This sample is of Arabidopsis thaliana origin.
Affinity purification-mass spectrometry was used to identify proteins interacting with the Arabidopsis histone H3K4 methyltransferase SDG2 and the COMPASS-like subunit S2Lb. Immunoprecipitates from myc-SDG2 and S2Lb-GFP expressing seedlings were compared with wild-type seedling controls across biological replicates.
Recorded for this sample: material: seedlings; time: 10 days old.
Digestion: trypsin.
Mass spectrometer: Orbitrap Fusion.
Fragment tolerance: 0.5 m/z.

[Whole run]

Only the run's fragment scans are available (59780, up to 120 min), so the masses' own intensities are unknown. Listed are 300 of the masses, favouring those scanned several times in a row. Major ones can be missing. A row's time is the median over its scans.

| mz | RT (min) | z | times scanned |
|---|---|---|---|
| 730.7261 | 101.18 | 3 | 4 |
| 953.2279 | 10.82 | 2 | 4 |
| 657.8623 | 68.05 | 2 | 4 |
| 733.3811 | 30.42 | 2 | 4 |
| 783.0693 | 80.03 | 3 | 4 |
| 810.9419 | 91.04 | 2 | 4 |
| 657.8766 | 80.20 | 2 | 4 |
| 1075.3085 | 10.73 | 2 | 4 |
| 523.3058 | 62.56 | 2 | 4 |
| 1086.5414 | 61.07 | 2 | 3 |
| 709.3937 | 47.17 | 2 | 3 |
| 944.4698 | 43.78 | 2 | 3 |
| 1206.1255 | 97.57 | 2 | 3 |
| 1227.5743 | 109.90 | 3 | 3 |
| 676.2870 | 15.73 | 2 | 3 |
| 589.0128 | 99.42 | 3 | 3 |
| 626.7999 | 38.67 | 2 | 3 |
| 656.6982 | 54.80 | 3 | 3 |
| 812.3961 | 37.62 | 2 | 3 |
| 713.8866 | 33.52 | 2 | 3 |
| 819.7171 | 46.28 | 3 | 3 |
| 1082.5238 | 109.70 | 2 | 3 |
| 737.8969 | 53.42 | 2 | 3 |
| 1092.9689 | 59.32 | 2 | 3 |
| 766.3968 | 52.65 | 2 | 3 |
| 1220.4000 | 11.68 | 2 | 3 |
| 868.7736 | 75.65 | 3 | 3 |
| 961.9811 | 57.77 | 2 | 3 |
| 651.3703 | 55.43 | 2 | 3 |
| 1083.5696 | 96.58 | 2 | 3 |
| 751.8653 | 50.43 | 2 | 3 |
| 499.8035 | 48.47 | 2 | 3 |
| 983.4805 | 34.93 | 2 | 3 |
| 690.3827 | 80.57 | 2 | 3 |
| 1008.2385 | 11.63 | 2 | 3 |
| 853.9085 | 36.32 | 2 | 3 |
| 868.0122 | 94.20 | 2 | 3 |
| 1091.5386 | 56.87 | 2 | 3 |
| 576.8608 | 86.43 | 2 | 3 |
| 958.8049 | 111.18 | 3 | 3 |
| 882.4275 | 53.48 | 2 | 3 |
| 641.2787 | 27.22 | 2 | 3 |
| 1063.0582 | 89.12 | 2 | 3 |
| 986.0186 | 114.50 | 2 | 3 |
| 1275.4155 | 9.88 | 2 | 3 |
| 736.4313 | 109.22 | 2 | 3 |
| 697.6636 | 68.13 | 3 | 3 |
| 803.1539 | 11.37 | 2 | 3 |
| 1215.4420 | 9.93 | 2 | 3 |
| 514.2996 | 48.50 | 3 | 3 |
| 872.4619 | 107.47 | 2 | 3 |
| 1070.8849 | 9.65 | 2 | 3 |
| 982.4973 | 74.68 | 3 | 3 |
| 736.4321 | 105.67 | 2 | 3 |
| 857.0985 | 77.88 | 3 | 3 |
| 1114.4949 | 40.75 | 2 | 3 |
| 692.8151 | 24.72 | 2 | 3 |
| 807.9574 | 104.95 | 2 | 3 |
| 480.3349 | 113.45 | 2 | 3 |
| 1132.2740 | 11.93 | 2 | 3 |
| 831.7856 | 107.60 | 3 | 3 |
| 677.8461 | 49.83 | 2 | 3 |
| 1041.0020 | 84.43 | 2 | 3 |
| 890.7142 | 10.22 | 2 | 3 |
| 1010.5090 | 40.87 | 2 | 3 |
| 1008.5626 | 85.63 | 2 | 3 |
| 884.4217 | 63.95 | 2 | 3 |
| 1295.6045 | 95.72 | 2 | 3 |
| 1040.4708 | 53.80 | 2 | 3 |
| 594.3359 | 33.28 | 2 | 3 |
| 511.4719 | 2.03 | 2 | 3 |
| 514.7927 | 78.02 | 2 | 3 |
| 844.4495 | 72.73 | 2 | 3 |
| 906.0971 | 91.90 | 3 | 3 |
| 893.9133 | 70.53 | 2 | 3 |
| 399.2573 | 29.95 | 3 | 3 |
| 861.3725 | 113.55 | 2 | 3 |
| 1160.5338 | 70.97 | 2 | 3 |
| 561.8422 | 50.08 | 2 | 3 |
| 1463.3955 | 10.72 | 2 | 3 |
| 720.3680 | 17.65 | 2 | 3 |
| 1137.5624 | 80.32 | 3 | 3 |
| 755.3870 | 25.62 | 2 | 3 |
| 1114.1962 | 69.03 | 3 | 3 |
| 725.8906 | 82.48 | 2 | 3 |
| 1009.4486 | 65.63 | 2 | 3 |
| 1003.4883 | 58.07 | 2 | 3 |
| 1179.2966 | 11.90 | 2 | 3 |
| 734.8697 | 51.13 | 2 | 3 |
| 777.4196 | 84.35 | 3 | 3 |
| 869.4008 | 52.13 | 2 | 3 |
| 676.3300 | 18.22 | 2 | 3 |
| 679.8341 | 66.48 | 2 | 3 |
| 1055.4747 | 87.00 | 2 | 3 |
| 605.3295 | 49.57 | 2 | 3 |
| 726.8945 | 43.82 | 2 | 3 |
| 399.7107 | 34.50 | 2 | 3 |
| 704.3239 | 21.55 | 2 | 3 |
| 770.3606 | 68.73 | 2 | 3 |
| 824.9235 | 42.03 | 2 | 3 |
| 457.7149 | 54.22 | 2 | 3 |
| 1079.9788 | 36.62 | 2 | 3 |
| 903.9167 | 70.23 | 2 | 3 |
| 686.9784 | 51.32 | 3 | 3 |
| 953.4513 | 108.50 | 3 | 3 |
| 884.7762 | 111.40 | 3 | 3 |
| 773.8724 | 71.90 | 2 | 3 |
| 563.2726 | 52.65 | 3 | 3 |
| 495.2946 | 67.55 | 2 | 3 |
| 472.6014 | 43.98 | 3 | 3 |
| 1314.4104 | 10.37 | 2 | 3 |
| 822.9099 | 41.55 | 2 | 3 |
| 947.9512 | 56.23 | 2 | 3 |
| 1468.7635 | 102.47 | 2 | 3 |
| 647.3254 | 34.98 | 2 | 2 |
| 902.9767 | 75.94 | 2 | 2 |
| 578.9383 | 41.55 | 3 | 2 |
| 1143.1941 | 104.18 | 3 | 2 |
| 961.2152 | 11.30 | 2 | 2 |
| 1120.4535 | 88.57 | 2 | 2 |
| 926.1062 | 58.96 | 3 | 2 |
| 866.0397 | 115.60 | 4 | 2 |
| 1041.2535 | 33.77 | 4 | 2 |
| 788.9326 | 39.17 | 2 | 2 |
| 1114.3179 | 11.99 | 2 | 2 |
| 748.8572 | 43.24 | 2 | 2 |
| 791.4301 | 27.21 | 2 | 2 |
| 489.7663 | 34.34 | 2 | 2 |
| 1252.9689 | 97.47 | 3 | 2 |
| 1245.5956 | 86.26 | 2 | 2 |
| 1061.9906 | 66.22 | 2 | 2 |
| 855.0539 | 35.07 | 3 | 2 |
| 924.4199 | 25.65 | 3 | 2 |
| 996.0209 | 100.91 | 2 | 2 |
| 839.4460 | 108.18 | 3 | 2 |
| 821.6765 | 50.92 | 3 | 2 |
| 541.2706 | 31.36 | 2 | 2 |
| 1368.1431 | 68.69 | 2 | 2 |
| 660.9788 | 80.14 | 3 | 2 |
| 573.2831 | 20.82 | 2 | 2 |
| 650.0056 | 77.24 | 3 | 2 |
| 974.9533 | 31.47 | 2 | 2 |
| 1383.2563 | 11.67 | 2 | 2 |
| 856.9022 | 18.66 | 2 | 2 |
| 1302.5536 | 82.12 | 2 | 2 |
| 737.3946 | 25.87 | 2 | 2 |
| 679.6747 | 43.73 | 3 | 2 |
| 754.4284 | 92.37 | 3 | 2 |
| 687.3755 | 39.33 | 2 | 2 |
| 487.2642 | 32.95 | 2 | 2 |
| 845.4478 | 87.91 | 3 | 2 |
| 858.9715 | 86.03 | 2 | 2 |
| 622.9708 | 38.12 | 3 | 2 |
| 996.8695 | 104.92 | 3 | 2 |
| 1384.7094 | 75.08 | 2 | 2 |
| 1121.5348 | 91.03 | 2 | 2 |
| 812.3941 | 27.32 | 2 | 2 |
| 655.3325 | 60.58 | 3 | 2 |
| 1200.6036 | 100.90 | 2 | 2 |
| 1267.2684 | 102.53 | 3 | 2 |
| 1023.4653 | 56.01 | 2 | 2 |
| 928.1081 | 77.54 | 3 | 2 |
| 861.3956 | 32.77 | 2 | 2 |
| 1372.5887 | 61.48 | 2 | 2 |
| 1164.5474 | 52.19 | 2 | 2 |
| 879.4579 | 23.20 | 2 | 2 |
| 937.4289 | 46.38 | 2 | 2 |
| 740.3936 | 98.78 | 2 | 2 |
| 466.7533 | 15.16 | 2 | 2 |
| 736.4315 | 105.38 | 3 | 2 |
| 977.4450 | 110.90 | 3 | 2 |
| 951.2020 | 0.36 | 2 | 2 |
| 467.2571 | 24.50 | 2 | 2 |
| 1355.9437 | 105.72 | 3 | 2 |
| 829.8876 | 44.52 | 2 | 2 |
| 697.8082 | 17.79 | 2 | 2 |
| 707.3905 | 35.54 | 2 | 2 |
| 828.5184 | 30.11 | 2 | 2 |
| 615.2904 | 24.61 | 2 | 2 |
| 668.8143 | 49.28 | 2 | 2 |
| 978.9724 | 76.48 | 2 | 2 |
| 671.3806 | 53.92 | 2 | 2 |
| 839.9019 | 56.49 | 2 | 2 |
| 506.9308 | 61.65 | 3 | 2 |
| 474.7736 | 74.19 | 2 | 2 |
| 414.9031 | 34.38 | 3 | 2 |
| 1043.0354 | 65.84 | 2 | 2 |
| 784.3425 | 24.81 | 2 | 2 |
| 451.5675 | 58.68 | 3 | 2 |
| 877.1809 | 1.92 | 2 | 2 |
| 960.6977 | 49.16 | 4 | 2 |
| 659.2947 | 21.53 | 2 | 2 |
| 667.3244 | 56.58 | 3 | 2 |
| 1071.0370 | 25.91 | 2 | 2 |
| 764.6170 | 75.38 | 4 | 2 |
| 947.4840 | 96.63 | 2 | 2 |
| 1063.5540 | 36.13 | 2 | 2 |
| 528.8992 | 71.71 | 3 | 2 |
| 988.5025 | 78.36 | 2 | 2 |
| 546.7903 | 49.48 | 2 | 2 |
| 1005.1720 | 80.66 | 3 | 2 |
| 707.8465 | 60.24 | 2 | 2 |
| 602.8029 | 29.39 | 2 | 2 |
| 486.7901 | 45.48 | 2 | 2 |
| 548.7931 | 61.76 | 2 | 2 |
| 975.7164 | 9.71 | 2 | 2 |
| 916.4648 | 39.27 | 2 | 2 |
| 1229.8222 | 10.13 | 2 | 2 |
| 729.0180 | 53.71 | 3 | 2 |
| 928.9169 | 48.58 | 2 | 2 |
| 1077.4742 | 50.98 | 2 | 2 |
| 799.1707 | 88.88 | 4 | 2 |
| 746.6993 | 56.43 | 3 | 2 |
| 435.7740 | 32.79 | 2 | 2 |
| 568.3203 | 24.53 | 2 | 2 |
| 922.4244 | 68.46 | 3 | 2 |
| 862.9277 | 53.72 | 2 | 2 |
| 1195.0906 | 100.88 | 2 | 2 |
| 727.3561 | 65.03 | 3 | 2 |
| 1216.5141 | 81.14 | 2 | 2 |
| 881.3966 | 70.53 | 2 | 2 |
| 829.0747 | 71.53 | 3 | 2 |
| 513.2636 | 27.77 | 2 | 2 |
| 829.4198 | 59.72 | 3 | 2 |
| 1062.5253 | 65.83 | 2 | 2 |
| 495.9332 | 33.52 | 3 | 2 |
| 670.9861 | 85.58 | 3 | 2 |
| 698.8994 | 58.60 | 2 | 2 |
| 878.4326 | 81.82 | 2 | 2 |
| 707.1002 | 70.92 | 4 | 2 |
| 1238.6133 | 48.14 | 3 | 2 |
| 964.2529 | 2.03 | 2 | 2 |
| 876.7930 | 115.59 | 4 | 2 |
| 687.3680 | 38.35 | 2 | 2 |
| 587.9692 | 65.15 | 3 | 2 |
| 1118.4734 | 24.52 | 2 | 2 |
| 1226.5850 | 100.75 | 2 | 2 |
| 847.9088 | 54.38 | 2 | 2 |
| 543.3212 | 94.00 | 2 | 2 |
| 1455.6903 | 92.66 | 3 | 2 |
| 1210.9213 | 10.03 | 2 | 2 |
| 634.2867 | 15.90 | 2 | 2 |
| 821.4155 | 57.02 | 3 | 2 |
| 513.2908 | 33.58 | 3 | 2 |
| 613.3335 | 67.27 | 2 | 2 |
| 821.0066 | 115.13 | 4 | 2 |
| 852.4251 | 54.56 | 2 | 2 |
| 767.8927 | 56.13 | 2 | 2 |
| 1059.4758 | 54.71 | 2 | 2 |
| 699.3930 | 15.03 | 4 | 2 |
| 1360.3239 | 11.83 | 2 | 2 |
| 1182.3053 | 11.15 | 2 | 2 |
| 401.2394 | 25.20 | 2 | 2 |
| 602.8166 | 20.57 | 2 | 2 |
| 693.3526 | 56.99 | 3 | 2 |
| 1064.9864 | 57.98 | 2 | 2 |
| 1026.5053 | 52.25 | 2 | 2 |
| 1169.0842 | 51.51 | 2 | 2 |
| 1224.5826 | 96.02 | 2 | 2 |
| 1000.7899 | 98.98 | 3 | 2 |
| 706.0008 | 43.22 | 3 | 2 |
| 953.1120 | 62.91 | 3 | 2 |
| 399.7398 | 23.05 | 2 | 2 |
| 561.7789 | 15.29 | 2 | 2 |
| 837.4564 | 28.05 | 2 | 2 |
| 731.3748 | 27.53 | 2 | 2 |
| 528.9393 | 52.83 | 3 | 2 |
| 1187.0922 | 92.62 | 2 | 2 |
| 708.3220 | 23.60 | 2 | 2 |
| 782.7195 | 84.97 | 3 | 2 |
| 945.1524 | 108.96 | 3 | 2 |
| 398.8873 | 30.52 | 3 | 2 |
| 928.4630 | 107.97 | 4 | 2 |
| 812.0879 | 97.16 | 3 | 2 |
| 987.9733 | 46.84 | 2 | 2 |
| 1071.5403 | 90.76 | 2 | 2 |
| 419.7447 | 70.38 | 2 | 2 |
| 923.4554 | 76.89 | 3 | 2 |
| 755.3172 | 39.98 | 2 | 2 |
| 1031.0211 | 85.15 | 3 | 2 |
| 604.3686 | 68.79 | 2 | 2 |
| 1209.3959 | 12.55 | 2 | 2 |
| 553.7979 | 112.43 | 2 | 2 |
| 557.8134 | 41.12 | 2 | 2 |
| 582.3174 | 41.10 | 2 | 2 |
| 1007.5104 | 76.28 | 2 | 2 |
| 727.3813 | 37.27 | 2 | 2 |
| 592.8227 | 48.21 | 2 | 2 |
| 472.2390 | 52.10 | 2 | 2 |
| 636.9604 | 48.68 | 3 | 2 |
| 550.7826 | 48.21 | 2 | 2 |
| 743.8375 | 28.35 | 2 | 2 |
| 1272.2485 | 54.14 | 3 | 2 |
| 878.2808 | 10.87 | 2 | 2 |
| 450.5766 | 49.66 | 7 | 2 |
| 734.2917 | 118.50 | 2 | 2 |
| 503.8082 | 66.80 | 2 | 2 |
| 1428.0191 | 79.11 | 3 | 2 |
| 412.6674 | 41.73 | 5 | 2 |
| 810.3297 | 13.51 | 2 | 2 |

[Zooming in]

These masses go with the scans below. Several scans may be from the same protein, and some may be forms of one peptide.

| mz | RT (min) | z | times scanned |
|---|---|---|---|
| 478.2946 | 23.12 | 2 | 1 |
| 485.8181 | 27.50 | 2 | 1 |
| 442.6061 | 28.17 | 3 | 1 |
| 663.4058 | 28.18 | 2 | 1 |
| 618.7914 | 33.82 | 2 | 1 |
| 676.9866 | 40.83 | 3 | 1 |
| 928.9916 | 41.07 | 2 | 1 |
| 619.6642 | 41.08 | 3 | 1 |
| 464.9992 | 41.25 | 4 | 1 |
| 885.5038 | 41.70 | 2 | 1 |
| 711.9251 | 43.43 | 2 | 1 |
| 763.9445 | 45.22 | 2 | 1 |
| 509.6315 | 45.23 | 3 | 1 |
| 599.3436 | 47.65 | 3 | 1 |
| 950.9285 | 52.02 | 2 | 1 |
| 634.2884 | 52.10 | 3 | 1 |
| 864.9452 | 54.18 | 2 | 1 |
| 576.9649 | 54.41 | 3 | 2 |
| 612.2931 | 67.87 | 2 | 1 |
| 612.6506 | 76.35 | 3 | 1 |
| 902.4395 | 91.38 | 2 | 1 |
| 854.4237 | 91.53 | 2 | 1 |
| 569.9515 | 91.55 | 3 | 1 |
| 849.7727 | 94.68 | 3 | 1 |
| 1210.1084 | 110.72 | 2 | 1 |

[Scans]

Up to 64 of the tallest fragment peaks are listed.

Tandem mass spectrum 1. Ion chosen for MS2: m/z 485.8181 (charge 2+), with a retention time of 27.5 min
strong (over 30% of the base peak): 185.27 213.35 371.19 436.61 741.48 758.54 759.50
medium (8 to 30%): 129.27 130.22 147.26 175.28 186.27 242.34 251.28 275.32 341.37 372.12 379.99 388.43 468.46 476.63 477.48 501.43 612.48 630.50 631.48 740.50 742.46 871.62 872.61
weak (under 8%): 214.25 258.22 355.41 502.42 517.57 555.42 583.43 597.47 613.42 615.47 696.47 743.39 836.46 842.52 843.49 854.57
Possible identities:
1. VLQELLKK: secure, 98%
Matched peaks: 147.26 is y1 | 275.32 is y2 | 388.43 is y3 | 501.43 is y4 | 251.28 is y4++ | 630.50 is y5 | 758.54 is y6 | 379.99 is y6++ | 871.62 is y7 | 436.61 is y7++ | 213.35 is b2 | 341.37 is b3 | 583.43 is b5 | 696.47 is b6 | 129.27 is y1-H2O | 258.22 is y2-NH3 | 612.48 is y5-H2O | 740.50 is y6-H2O | 854.57 is y7-NH3 | 185.27 is a2 | 555.42 is a5 | 502.42 is y4 isotope | 631.48 is y5 isotope | 759.50 is y6 isotope | 872.61 is y7 isotope

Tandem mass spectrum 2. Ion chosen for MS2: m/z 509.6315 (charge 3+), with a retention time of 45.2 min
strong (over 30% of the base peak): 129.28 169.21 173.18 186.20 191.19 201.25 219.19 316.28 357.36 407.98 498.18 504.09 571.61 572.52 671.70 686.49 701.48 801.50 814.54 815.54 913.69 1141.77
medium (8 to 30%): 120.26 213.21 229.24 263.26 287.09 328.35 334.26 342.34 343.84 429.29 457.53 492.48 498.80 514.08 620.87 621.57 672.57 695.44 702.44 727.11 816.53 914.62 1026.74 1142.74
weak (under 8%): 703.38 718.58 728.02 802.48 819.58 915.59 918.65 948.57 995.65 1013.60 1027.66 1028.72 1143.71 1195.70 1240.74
Possible identities:
1. GQTVDLVLESKPLK: secure, 99%
Matched peaks: 357.36 is y3 | 572.52 is y5 | 701.48 is y6 | 814.54 is y7 | 407.98 is y7++ | 913.69 is y8 | 457.53 is y8++ | 1026.74 is y9 | 514.08 is y9++ | 1141.77 is y10 | 571.61 is y10++ | 620.87 is y11++ | 671.70 is y12++ | 186.20 is b2 | 129.28 is y1-H2O | 169.21 is b2-NH3 | 695.44 is b7-H2O | 287.09 is b3 or y5++ | 504.09 is precursor-H2O+++ | 702.44 is y6 isotope | 815.54 is y7 isotope | 914.62 is y8 isotope | 1027.66 is y9 isotope | 1142.74 is y10 isotope

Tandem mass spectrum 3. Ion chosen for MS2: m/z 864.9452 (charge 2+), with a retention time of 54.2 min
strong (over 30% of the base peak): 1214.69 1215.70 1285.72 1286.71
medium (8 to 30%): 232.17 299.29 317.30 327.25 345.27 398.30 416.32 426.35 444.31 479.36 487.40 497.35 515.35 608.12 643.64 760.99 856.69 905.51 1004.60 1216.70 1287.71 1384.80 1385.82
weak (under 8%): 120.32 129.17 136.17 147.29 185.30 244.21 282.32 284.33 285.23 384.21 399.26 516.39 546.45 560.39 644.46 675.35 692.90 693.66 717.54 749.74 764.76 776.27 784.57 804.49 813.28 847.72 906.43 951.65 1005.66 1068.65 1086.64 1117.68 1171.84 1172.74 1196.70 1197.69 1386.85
Possible identities:
1. SGSIVAPLVTEEDFHK: secure, 99%
Matched peaks: 147.29 is y1 | 284.33 is y2 | 546.45 is y4 | 675.35 is y5 | 804.49 is y6 | 905.51 is y7 | 1004.60 is y8 | 1117.68 is y9 | 1214.69 is y10 | 608.12 is y10++ | 1285.72 is y11 | 643.64 is y11++ | 1384.80 is y12 | 692.90 is y12++ | 232.17 is b3 | 345.27 is b4 | 444.31 is b5 | 515.35 is b6 | 129.17 is y1-H2O | 1196.70 is y10-H2O | 1197.69 is y10-NH3 | 327.25 is b4-H2O | 426.35 is b5-H2O | 497.35 is b6-H2O | 317.30 is a4 | 416.32 is a5 | 487.40 is a6 | 906.43 is y7 isotope | 1215.70 is y10 isotope | 1286.71 is y11 isotope | 1385.82 is y12 isotope

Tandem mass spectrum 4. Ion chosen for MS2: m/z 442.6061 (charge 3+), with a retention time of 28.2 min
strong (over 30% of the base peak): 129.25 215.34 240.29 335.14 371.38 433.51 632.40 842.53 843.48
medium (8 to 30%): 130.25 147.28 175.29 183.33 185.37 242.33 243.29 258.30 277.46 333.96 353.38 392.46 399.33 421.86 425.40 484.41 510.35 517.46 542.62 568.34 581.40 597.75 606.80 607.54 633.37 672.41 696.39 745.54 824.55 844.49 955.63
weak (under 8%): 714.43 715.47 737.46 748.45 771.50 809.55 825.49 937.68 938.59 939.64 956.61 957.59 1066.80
Possible identities:
1. IEKIPIDEIKK: secure, 99%
Matched peaks: 147.28 is y1 | 517.46 is y4 | 632.40 is y5 | 745.54 is y6 | 842.53 is y7 | 421.86 is y7++ | 955.63 is y8 | 542.62 is y9++ | 606.80 is y10++ | 243.29 is b2 | 371.38 is b3 | 484.41 is b4 | 581.40 is b5 | 809.55 is b7 | 938.59 is b8 | 129.25 is y1-H2O | 258.30 is y2-NH3 | 353.38 is b3-H2O | 215.34 is a2 | 633.37 is y5 isotope | 843.48 is y7 isotope | 939.64 is b8 isotope | 956.61 is y8 isotope

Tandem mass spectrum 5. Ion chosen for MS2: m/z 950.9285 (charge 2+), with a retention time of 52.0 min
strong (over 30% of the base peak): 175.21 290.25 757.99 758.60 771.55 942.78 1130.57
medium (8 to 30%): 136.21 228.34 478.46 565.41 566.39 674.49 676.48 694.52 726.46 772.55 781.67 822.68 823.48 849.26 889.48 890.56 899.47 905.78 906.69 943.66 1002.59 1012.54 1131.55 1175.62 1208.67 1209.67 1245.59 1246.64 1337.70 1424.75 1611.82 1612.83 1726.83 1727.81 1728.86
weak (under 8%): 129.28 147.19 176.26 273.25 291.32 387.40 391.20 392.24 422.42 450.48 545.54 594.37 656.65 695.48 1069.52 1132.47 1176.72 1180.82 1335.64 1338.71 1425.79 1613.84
Possible identities:
1. AGEEIRDQLYC[+57.0215]FEDR: secure, 99%
Matched peaks: 175.21 is y1 | 290.25 is y2 | 566.39 is y4 | 726.46 is y5 | 889.48 is y6 | 1002.59 is y7 | 1130.57 is y8 | 1245.59 is y9 | 757.99 is y11++ | 822.68 is y12++ | 129.28 is b2 | 387.40 is b4 | 771.55 is b7 | 899.47 is b8 | 450.48 is b8++ | 1012.54 is b9 | 1175.62 is b10 | 1335.64 is b11 | 1611.82 is b13 | 1726.83 is b14 | 273.25 is y2-NH3 | 136.21 is imm Y | 772.55 is b7 isotope | 1131.55 is y8 isotope | 1176.72 is b10 isotope | 1246.64 is y9 isotope | 1612.83 is b13 isotope | 1727.81 is b14 isotope

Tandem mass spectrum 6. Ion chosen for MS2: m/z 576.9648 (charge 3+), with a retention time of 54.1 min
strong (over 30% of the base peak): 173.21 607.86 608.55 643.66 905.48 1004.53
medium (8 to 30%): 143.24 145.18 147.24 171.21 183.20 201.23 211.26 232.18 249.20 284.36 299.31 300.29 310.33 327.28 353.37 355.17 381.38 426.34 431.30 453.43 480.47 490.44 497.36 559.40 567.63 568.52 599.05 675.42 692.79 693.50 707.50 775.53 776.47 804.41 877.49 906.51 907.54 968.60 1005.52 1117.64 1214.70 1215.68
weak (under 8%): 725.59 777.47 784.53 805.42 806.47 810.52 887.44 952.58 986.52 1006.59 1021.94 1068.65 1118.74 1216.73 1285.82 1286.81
Same neutral mass as scan 3, in a different charge state and at about the same time. The peaks in common include scan 3's y6, y7, y8, y9, y10, y10++, y11 and y11++.
Possible identities:
1. SGSIVAPLVTEEDFHK: secure, 99%
Matched peaks: 147.24 is y1 | 284.36 is y2 | 431.30 is y3 | 675.42 is y5 | 804.41 is y6 | 905.48 is y7 | 453.43 is y7++ | 1004.53 is y8 | 1117.64 is y9 | 559.40 is y9++ | 1214.70 is y10 | 607.86 is y10++ | 1285.82 is y11 | 643.66 is y11++ | 145.18 is b2 | 232.18 is b3 | 173.21 is b4++ | 725.59 is b8 | 887.44 is y7-H2O | 986.52 is y8-H2O | 599.05 is y10-H2O++ | 327.28 is b4-H2O | 426.34 is b5-H2O | 497.36 is b6-H2O | 707.50 is b8-H2O | 806.47 is b9-H2O | 805.42 is y6 isotope | 906.51 is y7 isotope | 1005.52 is y8 isotope | 1118.74 is y9 isotope | 1215.68 is y10 isotope | 1286.81 is y11 isotope

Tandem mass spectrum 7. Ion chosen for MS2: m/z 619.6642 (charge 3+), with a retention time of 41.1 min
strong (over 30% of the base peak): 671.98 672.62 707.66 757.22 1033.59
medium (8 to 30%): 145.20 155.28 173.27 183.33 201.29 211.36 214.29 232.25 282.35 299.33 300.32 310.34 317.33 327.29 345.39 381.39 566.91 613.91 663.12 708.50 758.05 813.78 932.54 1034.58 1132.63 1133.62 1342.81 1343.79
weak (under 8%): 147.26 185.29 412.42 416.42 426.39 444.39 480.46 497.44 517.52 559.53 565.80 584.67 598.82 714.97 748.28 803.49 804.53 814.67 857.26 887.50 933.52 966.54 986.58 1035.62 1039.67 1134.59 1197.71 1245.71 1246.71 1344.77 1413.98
Relative to scan 3, the neutral mass is about 128.09 Da heavier. The peaks in common include scan 3's b3, b5 and y1. Shifted by that mass: scan 3's y2 to 412.42 (y3 here), y5 to 803.49 (y6 here), y6 to 932.54 (y7 here), y7 to 1033.59 (y8 here), y8 to 1132.63 (y9 here).
Possible identities:
1. SGSIVAPLVTEEDFHKK: secure, 99%
Matched peaks: 147.26 is y1 | 412.42 is y3 | 559.53 is y4 | 803.49 is y6 | 932.54 is y7 | 1033.59 is y8 | 517.52 is y8++ | 1132.63 is y9 | 566.91 is y9++ | 1245.71 is y10 | 1342.81 is y11 | 671.98 is y11++ | 1413.98 is y12 | 707.66 is y12++ | 757.22 is y13++ | 813.78 is y14++ | 857.26 is y15++ | 145.20 is b2 | 232.25 is b3 | 173.27 is b4++ | 444.39 is b5 | 663.12 is y11-H2O++ | 327.29 is b4-H2O | 426.39 is b5-H2O | 497.44 is b6-H2O | 317.33 is a4 | 345.39 is b4 or y8+++ | 613.91 is precursor-H2O+++ | 933.52 is y7 isotope | 1034.58 is y8 isotope | 1133.62 is y9 isotope | 1246.71 is y10 isotope | 1343.79 is y11 isotope

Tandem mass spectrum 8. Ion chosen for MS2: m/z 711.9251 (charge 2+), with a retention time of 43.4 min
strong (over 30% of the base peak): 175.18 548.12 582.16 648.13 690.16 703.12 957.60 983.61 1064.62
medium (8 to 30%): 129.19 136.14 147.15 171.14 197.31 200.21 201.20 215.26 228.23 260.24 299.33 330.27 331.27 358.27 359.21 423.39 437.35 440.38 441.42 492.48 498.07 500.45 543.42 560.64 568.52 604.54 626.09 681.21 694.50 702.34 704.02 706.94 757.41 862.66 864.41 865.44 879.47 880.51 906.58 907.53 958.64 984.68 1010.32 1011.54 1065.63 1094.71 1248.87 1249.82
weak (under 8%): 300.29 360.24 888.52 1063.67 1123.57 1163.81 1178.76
Possible identities:
1. VALRPELTPSLAR: secure, 99%
Matched peaks: 175.18 is y1 | 543.42 is y5 | 757.41 is y7 | 983.61 is y9 | 492.48 is y9++ | 171.14 is b2 | 440.38 is b4 | 880.51 is b8 | 1064.62 is b10 | 1248.87 is b12 | 228.23 is y2-H2O | 423.39 is b4-NH3 | 862.66 is b8-H2O | 703.12 is precursor-H2O++ | 984.68 is y9 isotope | 1065.63 is b10 isotope | 1249.82 is b12 isotope

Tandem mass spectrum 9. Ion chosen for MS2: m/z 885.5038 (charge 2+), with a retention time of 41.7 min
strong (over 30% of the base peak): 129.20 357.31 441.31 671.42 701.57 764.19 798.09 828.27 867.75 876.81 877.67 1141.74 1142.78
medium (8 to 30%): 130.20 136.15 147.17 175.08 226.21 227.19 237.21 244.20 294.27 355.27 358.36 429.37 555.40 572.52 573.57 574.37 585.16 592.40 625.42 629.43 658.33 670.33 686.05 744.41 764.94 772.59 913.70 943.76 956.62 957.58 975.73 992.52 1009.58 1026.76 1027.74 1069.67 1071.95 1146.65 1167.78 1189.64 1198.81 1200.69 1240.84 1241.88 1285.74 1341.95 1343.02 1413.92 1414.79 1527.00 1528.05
Compared with scan 2, this peptide measures about 243.12 Da heavier. Recurring here: that scan's y3, y5, y6, y8, y9, y10 and y12++. Shifted by that mass: that scan's b2 to 429.37 (b4 here).
Possible identities:
1. DKGQTVDLVLESKPLK: secure, 99%
Matched peaks: 147.17 is y1 | 357.31 is y3 | 572.52 is y5 | 701.57 is y6 | 913.70 is y8 | 1026.76 is y9 | 1141.74 is y10 | 1240.84 is y11 | 1341.95 is y12 | 671.42 is y12++ | 1527.00 is y14 | 764.19 is y14++ | 828.27 is y15++ | 244.20 is b2 | 429.37 is b4 | 629.43 is b6 | 744.41 is b7 | 956.62 is b9 | 1069.67 is b10 | 1198.81 is b11 | 1285.74 is b12 | 1413.92 is b13 | 129.20 is y1-H2O | 555.40 is y5-NH3 | 226.21 is b2-H2O | 876.81 is precursor-H2O++ | 358.36 is y3 isotope | 957.58 is b9 isotope | 1027.74 is y9 isotope | 1142.78 is y10 isotope | 1241.88 is y11 isotope | 1343.02 is y12 isotope | 1414.79 is b13 isotope

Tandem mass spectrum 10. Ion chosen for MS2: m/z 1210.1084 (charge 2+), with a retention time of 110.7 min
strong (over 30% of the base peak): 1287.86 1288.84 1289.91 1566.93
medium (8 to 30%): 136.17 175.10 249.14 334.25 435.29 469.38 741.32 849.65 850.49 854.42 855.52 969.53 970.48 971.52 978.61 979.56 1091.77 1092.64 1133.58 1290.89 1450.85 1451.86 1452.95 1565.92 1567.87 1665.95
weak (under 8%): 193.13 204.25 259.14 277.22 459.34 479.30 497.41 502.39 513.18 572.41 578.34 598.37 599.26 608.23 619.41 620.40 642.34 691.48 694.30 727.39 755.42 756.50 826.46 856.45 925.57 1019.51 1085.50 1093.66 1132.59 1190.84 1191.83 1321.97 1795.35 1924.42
Possible identities:
1. LYGYEEVDYPVLETEALFIR: secure, 99%
Matched peaks: 175.10 is y1 | 435.29 is y3 | 619.41 is y5 | 849.65 is y7 | 978.61 is y8 | 1091.77 is y9 | 1190.84 is y10 | 1287.86 is y11 | 1450.85 is y12 | 1565.92 is y13 | 277.22 is b2 | 334.25 is b3 | 497.41 is b4 | 755.42 is b6 | 854.42 is b7 | 969.53 is b8 | 1132.59 is b9 | 259.14 is b2-H2O | 479.30 is b4-H2O | 608.23 is b5-H2O | 249.14 is a2 | 469.38 is a4 | 598.37 is a5 | 727.39 is a6 | 826.46 is a7 | 136.17 is imm Y | 970.48 is b8 isotope | 1092.64 is y9 isotope

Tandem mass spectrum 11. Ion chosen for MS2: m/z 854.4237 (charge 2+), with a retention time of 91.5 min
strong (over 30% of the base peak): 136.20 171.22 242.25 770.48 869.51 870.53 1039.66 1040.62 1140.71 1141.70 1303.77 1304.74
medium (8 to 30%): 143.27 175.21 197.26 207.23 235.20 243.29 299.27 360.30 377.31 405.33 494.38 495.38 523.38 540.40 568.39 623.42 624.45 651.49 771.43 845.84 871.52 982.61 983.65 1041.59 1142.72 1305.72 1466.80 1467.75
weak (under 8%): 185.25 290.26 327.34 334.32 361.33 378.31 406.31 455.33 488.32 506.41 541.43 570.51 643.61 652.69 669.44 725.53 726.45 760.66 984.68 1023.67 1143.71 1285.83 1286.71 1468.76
Possible identities:
1. GLAYYTGIVFEGFDR: secure, 99%
Matched peaks: 175.21 is y1 | 290.26 is y2 | 494.38 is y4 | 623.42 is y5 | 770.48 is y6 | 869.51 is y7 | 982.61 is y8 | 1039.66 is y9 | 1140.71 is y10 | 1303.77 is y11 | 1466.80 is y12 | 171.22 is b2 | 242.25 is b3 | 405.33 is b4 | 568.39 is b5 | 669.44 is b6 | 726.45 is b7 | 1285.83 is y11-H2O | 1286.71 is y11-NH3 | 643.61 is y11-H2O++ | 760.66 is y13-H2O++ | 651.49 is b6-H2O | 143.27 is a2 | 377.31 is a4 | 540.40 is a5 | 845.84 is precursor-H2O++ | 136.20 is imm Y | 406.31 is b4 isotope | 495.38 is y4 isotope | 771.43 is y6 isotope | 870.53 is y7 isotope | 983.65 is y8 isotope | 1040.62 is y9 isotope | 1141.70 is y10 isotope | 1304.74 is y11 isotope | 1467.75 is y12 isotope

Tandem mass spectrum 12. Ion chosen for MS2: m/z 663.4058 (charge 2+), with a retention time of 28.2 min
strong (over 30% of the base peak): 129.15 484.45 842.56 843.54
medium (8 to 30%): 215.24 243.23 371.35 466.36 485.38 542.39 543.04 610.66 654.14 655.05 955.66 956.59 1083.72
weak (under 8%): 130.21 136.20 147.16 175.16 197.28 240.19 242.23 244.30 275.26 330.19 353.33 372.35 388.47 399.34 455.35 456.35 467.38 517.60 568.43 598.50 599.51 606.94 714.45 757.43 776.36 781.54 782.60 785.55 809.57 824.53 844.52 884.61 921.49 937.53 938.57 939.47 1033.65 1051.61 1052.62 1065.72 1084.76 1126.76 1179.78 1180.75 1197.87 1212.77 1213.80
Same neutral mass as scan 4, at another charge and at about the same time. Recurring here: that scan's b4, b7, b8, y1, y7, y8, y9++ and y10++.
Possible identities:
1. IEKIPIDEIKK: secure, 99%
Matched peaks: 147.16 is y1 | 275.26 is y2 | 388.47 is y3 | 842.56 is y7 | 955.66 is y8 | 1083.72 is y9 | 542.39 is y9++ | 1212.77 is y10 | 606.94 is y10++ | 243.23 is b2 | 484.45 is b4 | 809.57 is b7 | 938.57 is b8 | 1051.61 is b9 | 1179.78 is b10 | 129.15 is y1-H2O | 824.53 is y7-H2O | 937.53 is y8-H2O | 1065.72 is y9-H2O | 353.33 is b3-H2O | 466.36 is b4-H2O | 1033.65 is b9-H2O | 215.24 is a2 | 371.35 is b3 or y3-NH3 | 654.14 is precursor-H2O++ | 485.38 is b4 isotope | 843.54 is y7 isotope | 939.47 is b8 isotope | 956.59 is y8 isotope | 1052.62 is b9 isotope | 1084.76 is y9 isotope | 1213.80 is y10 isotope

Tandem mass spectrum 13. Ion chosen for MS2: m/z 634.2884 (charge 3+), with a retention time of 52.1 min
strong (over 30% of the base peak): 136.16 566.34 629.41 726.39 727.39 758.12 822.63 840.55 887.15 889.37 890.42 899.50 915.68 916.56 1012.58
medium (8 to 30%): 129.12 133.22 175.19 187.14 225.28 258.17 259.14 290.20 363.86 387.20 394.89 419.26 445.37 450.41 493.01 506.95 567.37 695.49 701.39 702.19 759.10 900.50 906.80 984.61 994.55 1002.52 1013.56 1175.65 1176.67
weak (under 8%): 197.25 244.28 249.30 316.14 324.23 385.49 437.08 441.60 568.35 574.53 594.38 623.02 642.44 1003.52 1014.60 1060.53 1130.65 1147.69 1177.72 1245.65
The same neutral mass as scan 5, at another charge and at about the same time. Recurring here: that scan's y4, y5, y6, y7, y8, y9, y11++ and y12++.
Possible identities:
1. AGEEIRDQLYC[+57.0215]FEDR: secure, 99%
Matched peaks: 175.19 is y1 | 290.20 is y2 | 419.26 is y3 | 566.34 is y4 | 726.39 is y5 | 363.86 is y5++ | 889.37 is y6 | 445.37 is y6++ | 1002.52 is y7 | 1130.65 is y8 | 1245.65 is y9 | 701.39 is y10++ | 758.12 is y11++ | 822.63 is y12++ | 887.15 is y13++ | 915.68 is y14++ | 129.12 is b2 | 258.17 is b3 | 387.20 is b4 | 899.50 is b8 | 450.41 is b8++ | 1012.58 is b9 | 506.95 is b9++ | 1175.65 is b10 | 493.01 is y7-H2O++ | 994.55 is b9-H2O | 136.16 is imm Y | 567.37 is y4 isotope | 727.39 is y5 isotope | 890.42 is y6 isotope | 900.50 is b8 isotope | 1003.52 is y7 isotope | 1013.56 is b9 isotope | 1176.67 is b10 isotope

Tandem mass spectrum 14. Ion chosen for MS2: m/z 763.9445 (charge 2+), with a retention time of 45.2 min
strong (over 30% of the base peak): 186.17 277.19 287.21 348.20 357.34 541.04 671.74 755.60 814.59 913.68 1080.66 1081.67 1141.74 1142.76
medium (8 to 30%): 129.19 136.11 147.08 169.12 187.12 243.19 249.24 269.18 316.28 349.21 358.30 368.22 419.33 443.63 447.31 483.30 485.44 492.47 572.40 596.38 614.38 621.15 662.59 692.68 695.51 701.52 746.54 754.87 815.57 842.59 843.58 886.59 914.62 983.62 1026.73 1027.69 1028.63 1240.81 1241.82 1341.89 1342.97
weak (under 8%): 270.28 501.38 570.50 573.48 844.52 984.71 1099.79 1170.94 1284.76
Same neutral mass as scan 2, in a different charge state and at about the same time. Shared peaks include scan 2's y5, y6, y7, y8, y9, y10, y11++ and y12++.
Possible identities:
1. GQTVDLVLESKPLK: secure, 99%
Matched peaks: 147.08 is y1 | 357.34 is y3 | 485.44 is y4 | 572.40 is y5 | 701.52 is y6 | 814.59 is y7 | 913.68 is y8 | 1026.73 is y9 | 1141.74 is y10 | 1240.81 is y11 | 621.15 is y11++ | 1341.89 is y12 | 671.74 is y12++ | 186.17 is b2 | 287.21 is b3 | 501.38 is b5 | 614.38 is b6 | 129.19 is y1-H2O | 243.19 is y2-NH3 | 662.59 is y12-H2O++ | 169.12 is b2-NH3 | 269.18 is b3-H2O | 368.22 is b4-H2O | 483.30 is b5-H2O | 596.38 is b6-H2O | 695.51 is b7-H2O | 754.87 is precursor-H2O++ | 573.48 is y5 isotope | 815.57 is y7 isotope | 914.62 is y8 isotope | 1027.69 is y9 isotope | 1142.76 is y10 isotope | 1241.82 is y11 isotope | 1342.97 is y12 isotope

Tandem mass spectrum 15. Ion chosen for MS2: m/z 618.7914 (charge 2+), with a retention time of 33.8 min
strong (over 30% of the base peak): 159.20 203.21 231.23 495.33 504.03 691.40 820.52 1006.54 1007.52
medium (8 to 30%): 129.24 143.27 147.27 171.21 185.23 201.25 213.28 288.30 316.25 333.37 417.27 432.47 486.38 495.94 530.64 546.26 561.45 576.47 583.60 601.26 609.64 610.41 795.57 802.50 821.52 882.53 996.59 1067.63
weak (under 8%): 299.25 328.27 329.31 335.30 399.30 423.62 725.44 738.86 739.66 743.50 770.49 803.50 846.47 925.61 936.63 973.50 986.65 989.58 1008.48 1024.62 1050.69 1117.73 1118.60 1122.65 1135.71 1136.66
Possible identities:
1. TEWEDGSVSVK: secure, 99%
Matched peaks: 147.27 is y1 | 333.37 is y3 | 432.47 is y4 | 576.47 is y6 | 691.40 is y7 | 820.52 is y8 | 1006.54 is y9 | 504.03 is y9++ | 1135.71 is y10 | 231.23 is b2 | 417.27 is b3 | 546.26 is b4 | 129.24 is y1-H2O | 316.25 is y3-NH3 | 802.50 is y8-H2O | 989.58 is y9-NH3 | 1117.73 is y10-H2O | 213.28 is b2-H2O | 399.30 is b3-H2O | 973.50 is b9-H2O | 203.21 is a2 | 159.20 is imm W | 821.52 is y8 isotope | 1007.52 is y9 isotope | 1136.66 is y10 isotope

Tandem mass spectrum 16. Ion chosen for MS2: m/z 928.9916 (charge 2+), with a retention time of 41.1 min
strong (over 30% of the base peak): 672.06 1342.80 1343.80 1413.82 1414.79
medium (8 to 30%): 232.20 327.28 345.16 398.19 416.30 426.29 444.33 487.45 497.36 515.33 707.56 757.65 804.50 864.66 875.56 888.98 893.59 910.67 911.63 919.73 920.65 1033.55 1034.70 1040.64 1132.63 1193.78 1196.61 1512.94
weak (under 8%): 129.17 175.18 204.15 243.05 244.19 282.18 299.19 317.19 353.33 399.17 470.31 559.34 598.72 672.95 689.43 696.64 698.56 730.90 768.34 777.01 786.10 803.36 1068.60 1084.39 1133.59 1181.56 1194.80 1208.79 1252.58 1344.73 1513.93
Same neutral mass as scan 7, in a different charge state and at about the same time. Shared peaks include scan 7's b5, y4, y6, y8, y9, y11, y11++ and y12.
Possible identities:
1. SGSIVAPLVTEEDFHKK: secure, 99%
Matched peaks: 559.34 is y4 | 803.36 is y6 | 1033.55 is y8 | 1132.63 is y9 | 1342.80 is y11 | 672.06 is y11++ | 1413.82 is y12 | 1512.94 is y13 | 232.20 is b3 | 345.16 is b4 | 444.33 is b5 | 515.33 is b6 | 129.17 is y1-H2O | 698.56 is y12-H2O++ | 804.50 is y14-H2O++ | 327.28 is b4-H2O | 426.29 is b5-H2O | 497.36 is b6-H2O | 204.15 is a3 | 317.19 is a4 | 416.30 is a5 | 487.45 is a6 | 707.56 is y12++ or b8-H2O | 1034.70 is y8 isotope | 1133.59 is y9 isotope | 1343.80 is y11 isotope | 1414.79 is y12 isotope | 1513.93 is y13 isotope

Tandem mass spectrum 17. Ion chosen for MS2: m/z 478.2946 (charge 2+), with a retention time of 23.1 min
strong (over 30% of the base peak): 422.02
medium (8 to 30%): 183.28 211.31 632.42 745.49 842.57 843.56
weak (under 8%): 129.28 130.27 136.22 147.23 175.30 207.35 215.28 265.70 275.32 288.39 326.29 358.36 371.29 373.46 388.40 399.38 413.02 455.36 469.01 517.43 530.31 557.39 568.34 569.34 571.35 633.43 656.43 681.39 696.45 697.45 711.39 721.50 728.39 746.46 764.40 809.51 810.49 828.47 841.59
Relative to scan 4, this peptide measures about 370.22 Da lighter. Recurring here: that scan's y1, y4, y5, y6, y7 and y7++. Shifted by that mass: that scan's b5 to 211.31 (b2 here), b8 to 568.34 (b5 here).
Possible identities:
1. IPIDEIKK: secure, 99%
Matched peaks: 147.23 is y1 | 275.32 is y2 | 388.40 is y3 | 517.43 is y4 | 632.42 is y5 | 745.49 is y6 | 373.46 is y6++ | 842.57 is y7 | 422.02 is y7++ | 211.31 is b2 | 568.34 is b5 | 809.51 is b7 | 129.28 is y1-H2O | 183.28 is a2 | 569.34 is b5 isotope | 633.43 is y5 isotope | 746.46 is y6 isotope | 843.56 is y7 isotope

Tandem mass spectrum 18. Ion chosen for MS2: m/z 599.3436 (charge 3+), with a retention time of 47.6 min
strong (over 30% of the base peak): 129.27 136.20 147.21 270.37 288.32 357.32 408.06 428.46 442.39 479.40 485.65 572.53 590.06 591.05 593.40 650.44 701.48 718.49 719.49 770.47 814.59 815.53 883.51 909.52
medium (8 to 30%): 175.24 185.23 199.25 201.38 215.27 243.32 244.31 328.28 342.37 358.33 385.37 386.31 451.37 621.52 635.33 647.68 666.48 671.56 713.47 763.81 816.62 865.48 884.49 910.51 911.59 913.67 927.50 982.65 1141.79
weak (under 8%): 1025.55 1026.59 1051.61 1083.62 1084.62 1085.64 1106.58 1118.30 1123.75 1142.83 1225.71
Compared with scan 9, the neutral mass is about 26.02 Da heavier. The peaks in common include that scan's y1, y3, y5, y6, y8, y9, y10 and y12++. Shifted by that mass: scan 9's b2 to 270.37, b7 to 770.47, b9 to 982.65.
Possible identities:
1. [+26.0157]-DKGQTVDLVLESKPLK: uncertain, 60%
Matched peaks: 147.21 is y1 | 357.32 is y3 | 572.53 is y5 | 701.48 is y6 | 814.59 is y7 | 408.06 is y7++ | 913.67 is y8 | 1026.59 is y9 | 1141.79 is y10 | 671.56 is y12++ | 270.37 is b2 | 328.28 is b6++ | 770.47 is b7 | 883.51 is b8 | 442.39 is b8++ | 982.65 is b9 | 129.27 is y1-H2O | 1123.75 is y10-H2O | 243.32 is y4++ or y2-NH3 | 593.40 is precursor-H2O+++ | 815.53 is y7 isotope | 884.49 is b8 isotope | 1142.83 is y10 isotope

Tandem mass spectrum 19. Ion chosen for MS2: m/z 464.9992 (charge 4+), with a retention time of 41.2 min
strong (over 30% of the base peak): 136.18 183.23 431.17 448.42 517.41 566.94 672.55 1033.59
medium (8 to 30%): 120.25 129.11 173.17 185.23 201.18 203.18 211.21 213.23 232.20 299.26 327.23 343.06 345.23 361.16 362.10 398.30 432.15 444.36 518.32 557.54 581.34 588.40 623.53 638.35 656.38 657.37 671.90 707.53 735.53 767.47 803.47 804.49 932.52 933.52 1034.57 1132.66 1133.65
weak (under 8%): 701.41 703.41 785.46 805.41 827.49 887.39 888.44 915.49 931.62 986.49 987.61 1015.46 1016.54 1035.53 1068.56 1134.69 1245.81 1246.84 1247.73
Same neutral mass as scan 16, at another charge and at about the same time. The peaks in common include scan 16's b3, b4, b5, y6, y8, y9 and y11++.
Possible identities:
1. SGSIVAPLVTEEDFHKK: secure, 99%
Matched peaks: 803.47 is y6 | 932.52 is y7 | 1033.59 is y8 | 517.41 is y8++ | 1132.66 is y9 | 566.94 is y9++ | 1245.81 is y10 | 623.53 is y10++ | 671.90 is y11++ | 448.42 is y11+++ | 232.20 is b3 | 345.23 is b4 | 444.36 is b5 | 129.11 is y1-H2O | 656.38 is y5-H2O | 785.46 is y6-H2O | 915.49 is y7-NH3 | 1015.46 is y8-H2O | 327.23 is b4-H2O | 707.53 is y12++ or b8-H2O | 120.25 is imm F | 804.49 is y6 isotope | 933.52 is y7 isotope | 1016.54 is y8-H2O isotope | 1034.57 is y8 isotope | 1133.65 is y9 isotope | 1246.84 is y10 isotope

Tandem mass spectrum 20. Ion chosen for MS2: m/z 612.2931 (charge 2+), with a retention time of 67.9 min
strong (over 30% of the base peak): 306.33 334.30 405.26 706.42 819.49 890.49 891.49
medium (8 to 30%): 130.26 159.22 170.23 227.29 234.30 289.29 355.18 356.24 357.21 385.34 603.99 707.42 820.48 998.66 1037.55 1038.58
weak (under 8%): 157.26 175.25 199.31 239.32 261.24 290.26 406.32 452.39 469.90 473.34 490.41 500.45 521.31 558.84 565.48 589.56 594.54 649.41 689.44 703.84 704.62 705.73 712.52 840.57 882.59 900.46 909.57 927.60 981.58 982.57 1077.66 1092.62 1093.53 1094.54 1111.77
Possible identities:
1. WFAIGQC[+57.0215]WR: secure, 99%
Matched peaks: 175.25 is y1 | 521.31 is y3 | 649.41 is y4 | 706.42 is y5 | 819.49 is y6 | 890.49 is y7 | 1037.55 is y8 | 334.30 is b2 | 405.26 is b3 | 157.26 is y1-H2O | 689.44 is y5-NH3 | 500.45 is b4-H2O | 306.33 is a2 | 490.41 is a4 | 406.32 is b3 isotope | 707.42 is y5 isotope | 820.48 is y6 isotope | 891.49 is y7 isotope | 1038.58 is y8 isotope

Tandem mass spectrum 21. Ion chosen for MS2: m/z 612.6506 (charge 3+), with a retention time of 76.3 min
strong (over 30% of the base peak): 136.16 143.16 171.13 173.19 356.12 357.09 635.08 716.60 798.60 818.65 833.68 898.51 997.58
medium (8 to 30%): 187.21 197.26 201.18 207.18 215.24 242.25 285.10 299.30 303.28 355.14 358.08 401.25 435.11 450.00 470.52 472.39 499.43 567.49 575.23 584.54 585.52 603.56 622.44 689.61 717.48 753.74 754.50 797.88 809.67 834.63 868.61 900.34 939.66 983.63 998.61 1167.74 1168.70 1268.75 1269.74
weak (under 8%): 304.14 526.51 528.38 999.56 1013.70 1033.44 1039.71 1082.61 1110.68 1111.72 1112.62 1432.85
Against scan 11, this peptide measures about 128.10 Da heavier. Shared peaks include that scan's b2 and b3. Shifted by that mass: that scan's y1 to 303.28 (y2 here), y4 to 622.44 (y5 here), y6 to 898.51 (y7 here), y7 to 997.58 (y8 here), y8 to 1110.68 (y9 here).
Possible identities:
1. GLAYYTGIVFEGFDRK: secure, 99%
Matched peaks: 303.28 is y2 | 622.44 is y5 | 898.51 is y7 | 450.00 is y7++ | 997.58 is y8 | 499.43 is y8++ | 1110.68 is y9 | 1167.74 is y10 | 584.54 is y10++ | 1268.75 is y11 | 635.08 is y11++ | 716.60 is y12++ | 797.88 is y13++ | 833.68 is y14++ | 171.13 is b2 | 242.25 is b3 | 401.25 is y3-NH3 | 526.51 is y13-H2O+++ | 143.16 is a2 | 136.16 is imm Y | 998.61 is y8 isotope | 1168.70 is y10 isotope | 1269.74 is y11 isotope

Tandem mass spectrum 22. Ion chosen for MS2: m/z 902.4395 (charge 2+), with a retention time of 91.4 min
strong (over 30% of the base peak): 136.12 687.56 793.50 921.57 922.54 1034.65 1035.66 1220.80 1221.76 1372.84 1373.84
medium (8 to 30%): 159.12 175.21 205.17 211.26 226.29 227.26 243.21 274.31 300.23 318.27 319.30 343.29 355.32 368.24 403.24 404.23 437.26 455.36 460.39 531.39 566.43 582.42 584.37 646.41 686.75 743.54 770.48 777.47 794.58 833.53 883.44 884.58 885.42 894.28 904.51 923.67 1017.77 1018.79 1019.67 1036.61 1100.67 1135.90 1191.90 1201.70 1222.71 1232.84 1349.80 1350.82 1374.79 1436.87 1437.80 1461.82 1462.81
Possible identities:
1. FGYSEWIQFDASVVR: secure, 99%
Matched peaks: 175.21 is y1 | 274.31 is y2 | 460.39 is y4 | 531.39 is y5 | 646.41 is y6 | 793.50 is y7 | 921.57 is y8 | 1034.65 is y9 | 1220.80 is y10 | 1349.80 is y11 | 1436.87 is y12 | 205.17 is b2 | 368.24 is b3 | 455.36 is b4 | 584.37 is b5 | 770.48 is b6 | 883.44 is b7 | 355.32 is y3-H2O | 904.51 is y8-NH3 | 437.26 is b4-H2O | 136.12 is imm Y | 159.12 is imm W | 794.58 is y7 isotope | 922.54 is y8 isotope | 1035.66 is y9 isotope | 1221.76 is y10 isotope | 1350.82 is y11 isotope | 1437.80 is y12 isotope

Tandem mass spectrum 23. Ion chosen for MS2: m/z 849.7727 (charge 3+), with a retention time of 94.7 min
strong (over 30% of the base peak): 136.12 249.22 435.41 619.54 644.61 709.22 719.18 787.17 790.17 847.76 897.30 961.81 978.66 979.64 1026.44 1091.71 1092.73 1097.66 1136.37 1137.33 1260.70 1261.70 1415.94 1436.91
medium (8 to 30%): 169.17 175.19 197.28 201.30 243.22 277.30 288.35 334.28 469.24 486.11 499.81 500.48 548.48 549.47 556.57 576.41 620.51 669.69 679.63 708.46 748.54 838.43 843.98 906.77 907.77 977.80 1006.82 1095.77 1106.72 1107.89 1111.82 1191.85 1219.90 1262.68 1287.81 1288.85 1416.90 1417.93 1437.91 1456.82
Against scan 10, this peptide measures about 128.09 Da heavier. The peaks in common include that scan's b2 and b3. Moved by the same mass: scan 10's y7 to 977.80 (y8 here), y8 to 1106.72 (y9 here), y9 to 1219.90 (y10 here), y11 to 1415.94 (y12 here).
Possible identities:
1. LYGYEEVDYPVLETEALFIRK: secure, 99%
Matched peaks: 977.80 is y8 | 1106.72 is y9 | 1219.90 is y10 | 1415.94 is y12 | 708.46 is y12++ | 790.17 is y13++ | 847.76 is y14++ | 897.30 is y15++ | 961.81 is y16++ | 1026.44 is y17++ | 1107.89 is y18++ | 1136.37 is y19++ | 277.30 is b2 | 334.28 is b3 | 838.43 is y14-H2O++ | 249.22 is a2 | 469.24 is a4 | 843.98 is precursor-H2O+++ | 136.12 is imm Y | 1416.90 is y12 isotope

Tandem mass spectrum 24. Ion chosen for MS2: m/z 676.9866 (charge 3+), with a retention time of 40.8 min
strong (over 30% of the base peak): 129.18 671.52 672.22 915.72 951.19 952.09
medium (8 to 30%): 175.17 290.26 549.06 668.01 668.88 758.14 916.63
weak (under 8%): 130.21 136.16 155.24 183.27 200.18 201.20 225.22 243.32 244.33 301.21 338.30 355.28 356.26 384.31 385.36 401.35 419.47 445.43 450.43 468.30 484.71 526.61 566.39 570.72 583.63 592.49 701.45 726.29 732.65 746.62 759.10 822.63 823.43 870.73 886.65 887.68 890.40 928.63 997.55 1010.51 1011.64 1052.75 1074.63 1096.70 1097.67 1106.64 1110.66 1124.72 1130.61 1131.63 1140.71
Against scan 13, this peptide measures about 128.09 Da heavier. Recurring here: scan 13's y2, y4, y5, y8, y10++, y11++, y12++ and y14++. Moved by the same mass, divided by the ion's charge: that scan's b9 to 1140.71 (b10 here), y13++ to 951.19 (y15++ here).
Possible identities:
1. KAGEEIRDQLYC[+57.0215]FEDR: secure, 99%
Matched peaks: 175.17 is y1 | 290.26 is y2 | 566.39 is y4 | 726.29 is y5 | 1130.61 is y8 | 701.45 is y10++ | 758.14 is y11++ | 822.63 is y12++ | 915.72 is y14++ | 951.19 is y15++ | 200.18 is b2 | 129.18 is b3++ | 450.43 is b8++ | 1140.71 is b10 | 732.65 is b12++ | 870.73 is b14++ | 549.06 is y12+++ or y4-NH3 | 136.16 is imm Y | 1131.63 is y8 isotope

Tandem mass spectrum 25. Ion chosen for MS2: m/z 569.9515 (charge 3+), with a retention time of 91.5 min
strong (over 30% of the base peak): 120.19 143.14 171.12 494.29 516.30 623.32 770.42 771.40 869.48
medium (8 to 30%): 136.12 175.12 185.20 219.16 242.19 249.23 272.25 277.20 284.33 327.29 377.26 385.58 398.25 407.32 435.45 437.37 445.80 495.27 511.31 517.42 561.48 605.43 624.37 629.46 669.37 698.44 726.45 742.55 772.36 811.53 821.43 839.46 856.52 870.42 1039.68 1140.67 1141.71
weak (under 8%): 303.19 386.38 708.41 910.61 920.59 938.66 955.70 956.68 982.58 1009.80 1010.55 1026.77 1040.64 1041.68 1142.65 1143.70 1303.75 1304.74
The same neutral mass as scan 11, in a different charge state and at about the same time. Recurring here: that scan's y4, y5, y6, y7, y8, y9, y10 and y11.
Possible identities:
1. GLAYYTGIVFEGFDR: secure, 99%
Matched peaks: 175.12 is y1 | 437.37 is y3 | 219.16 is y3++ | 494.29 is y4 | 623.32 is y5 | 770.42 is y6 | 869.48 is y7 | 435.45 is y7++ | 982.58 is y8 | 1039.68 is y9 | 1140.67 is y10 | 1303.75 is y11 | 171.12 is b2 | 242.19 is b3 | 669.37 is b6 | 726.45 is b7 | 839.46 is b8 | 938.66 is b9 | 272.25 is y2-H2O | 511.31 is y9-H2O++ | 708.41 is b7-H2O | 821.43 is b8-H2O | 920.59 is b9-H2O | 143.14 is a2 | 377.26 is a4 | 120.19 is imm F | 136.12 is imm Y | 495.27 is y4 isotope | 624.37 is y5 isotope | 771.40 is y6 isotope | 870.42 is y7 isotope | 1040.64 is y9 isotope | 1141.71 is y10 isotope | 1304.74 is y11 isotope

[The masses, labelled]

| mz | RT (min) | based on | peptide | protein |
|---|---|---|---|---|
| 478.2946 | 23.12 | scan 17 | IPIDEIKK | At3g46100 |
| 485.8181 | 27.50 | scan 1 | VLQELLKK | At3g46100 |
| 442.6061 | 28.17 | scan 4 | IEKIPIDEIKK | At3g46100 |
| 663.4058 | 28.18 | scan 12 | IEKIPIDEIKK | At3g46100 |
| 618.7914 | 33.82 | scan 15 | TEWEDGSVSVK | At3g46100 |
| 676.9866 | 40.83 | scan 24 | KAGEEIRDQLYC[+57.0215]FEDR | At3g46100 |
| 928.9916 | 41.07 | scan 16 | SGSIVAPLVTEEDFHKK | At3g46100 |
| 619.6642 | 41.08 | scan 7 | SGSIVAPLVTEEDFHKK | At3g46100 |
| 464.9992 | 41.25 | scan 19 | SGSIVAPLVTEEDFHKK | At3g46100 |
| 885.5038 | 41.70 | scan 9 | DKGQTVDLVLESKPLK | At3g46100 |
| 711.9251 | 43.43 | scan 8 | VALRPELTPSLAR | At3g46100 |
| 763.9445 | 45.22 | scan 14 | GQTVDLVLESKPLK | At3g46100 |
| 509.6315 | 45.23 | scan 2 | GQTVDLVLESKPLK | At3g46100 |
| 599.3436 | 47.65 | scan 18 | [+26.0157]-DKGQTVDLVLESKPLK (uncertain) | At3g46100, if the peptide is right |
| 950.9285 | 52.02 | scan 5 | AGEEIRDQLYC[+57.0215]FEDR | At3g46100 |
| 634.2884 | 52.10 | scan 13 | AGEEIRDQLYC[+57.0215]FEDR | At3g46100 |
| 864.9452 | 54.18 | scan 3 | SGSIVAPLVTEEDFHK | At3g46100 |
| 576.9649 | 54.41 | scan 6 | SGSIVAPLVTEEDFHK | At3g46100 |
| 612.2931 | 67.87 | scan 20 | WFAIGQC[+57.0215]WR | At3g46100 |
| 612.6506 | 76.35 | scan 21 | GLAYYTGIVFEGFDRK | At3g46100 |
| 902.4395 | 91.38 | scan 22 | FGYSEWIQFDASVVR | At3g46100 |
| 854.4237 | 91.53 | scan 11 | GLAYYTGIVFEGFDR | At3g46100 |
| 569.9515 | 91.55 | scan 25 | GLAYYTGIVFEGFDR | At3g46100 |
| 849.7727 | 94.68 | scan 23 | LYGYEEVDYPVLETEALFIRK | At3g46100 |
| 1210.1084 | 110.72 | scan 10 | LYGYEEVDYPVLETEALFIR | At3g46100 |

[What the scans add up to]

- Scans 1, 2, 3, 4, 5, 6, 7, 8, 9, 10, 11, 12, 13, 14, 15, 16, 17, 19, 20, 21, 22, 23, 24 and 25: 17 peptides of Histidine--tRNA ligase, chloroplastic/mitochondrial (At3g46100, O82413). These scans cover residues 50-66, 99-134, 139-151, 166-174, 232-239, 257-267, 318-348, 425-440 and 460-470 of its 486 residues. Scan 18 may belong here too.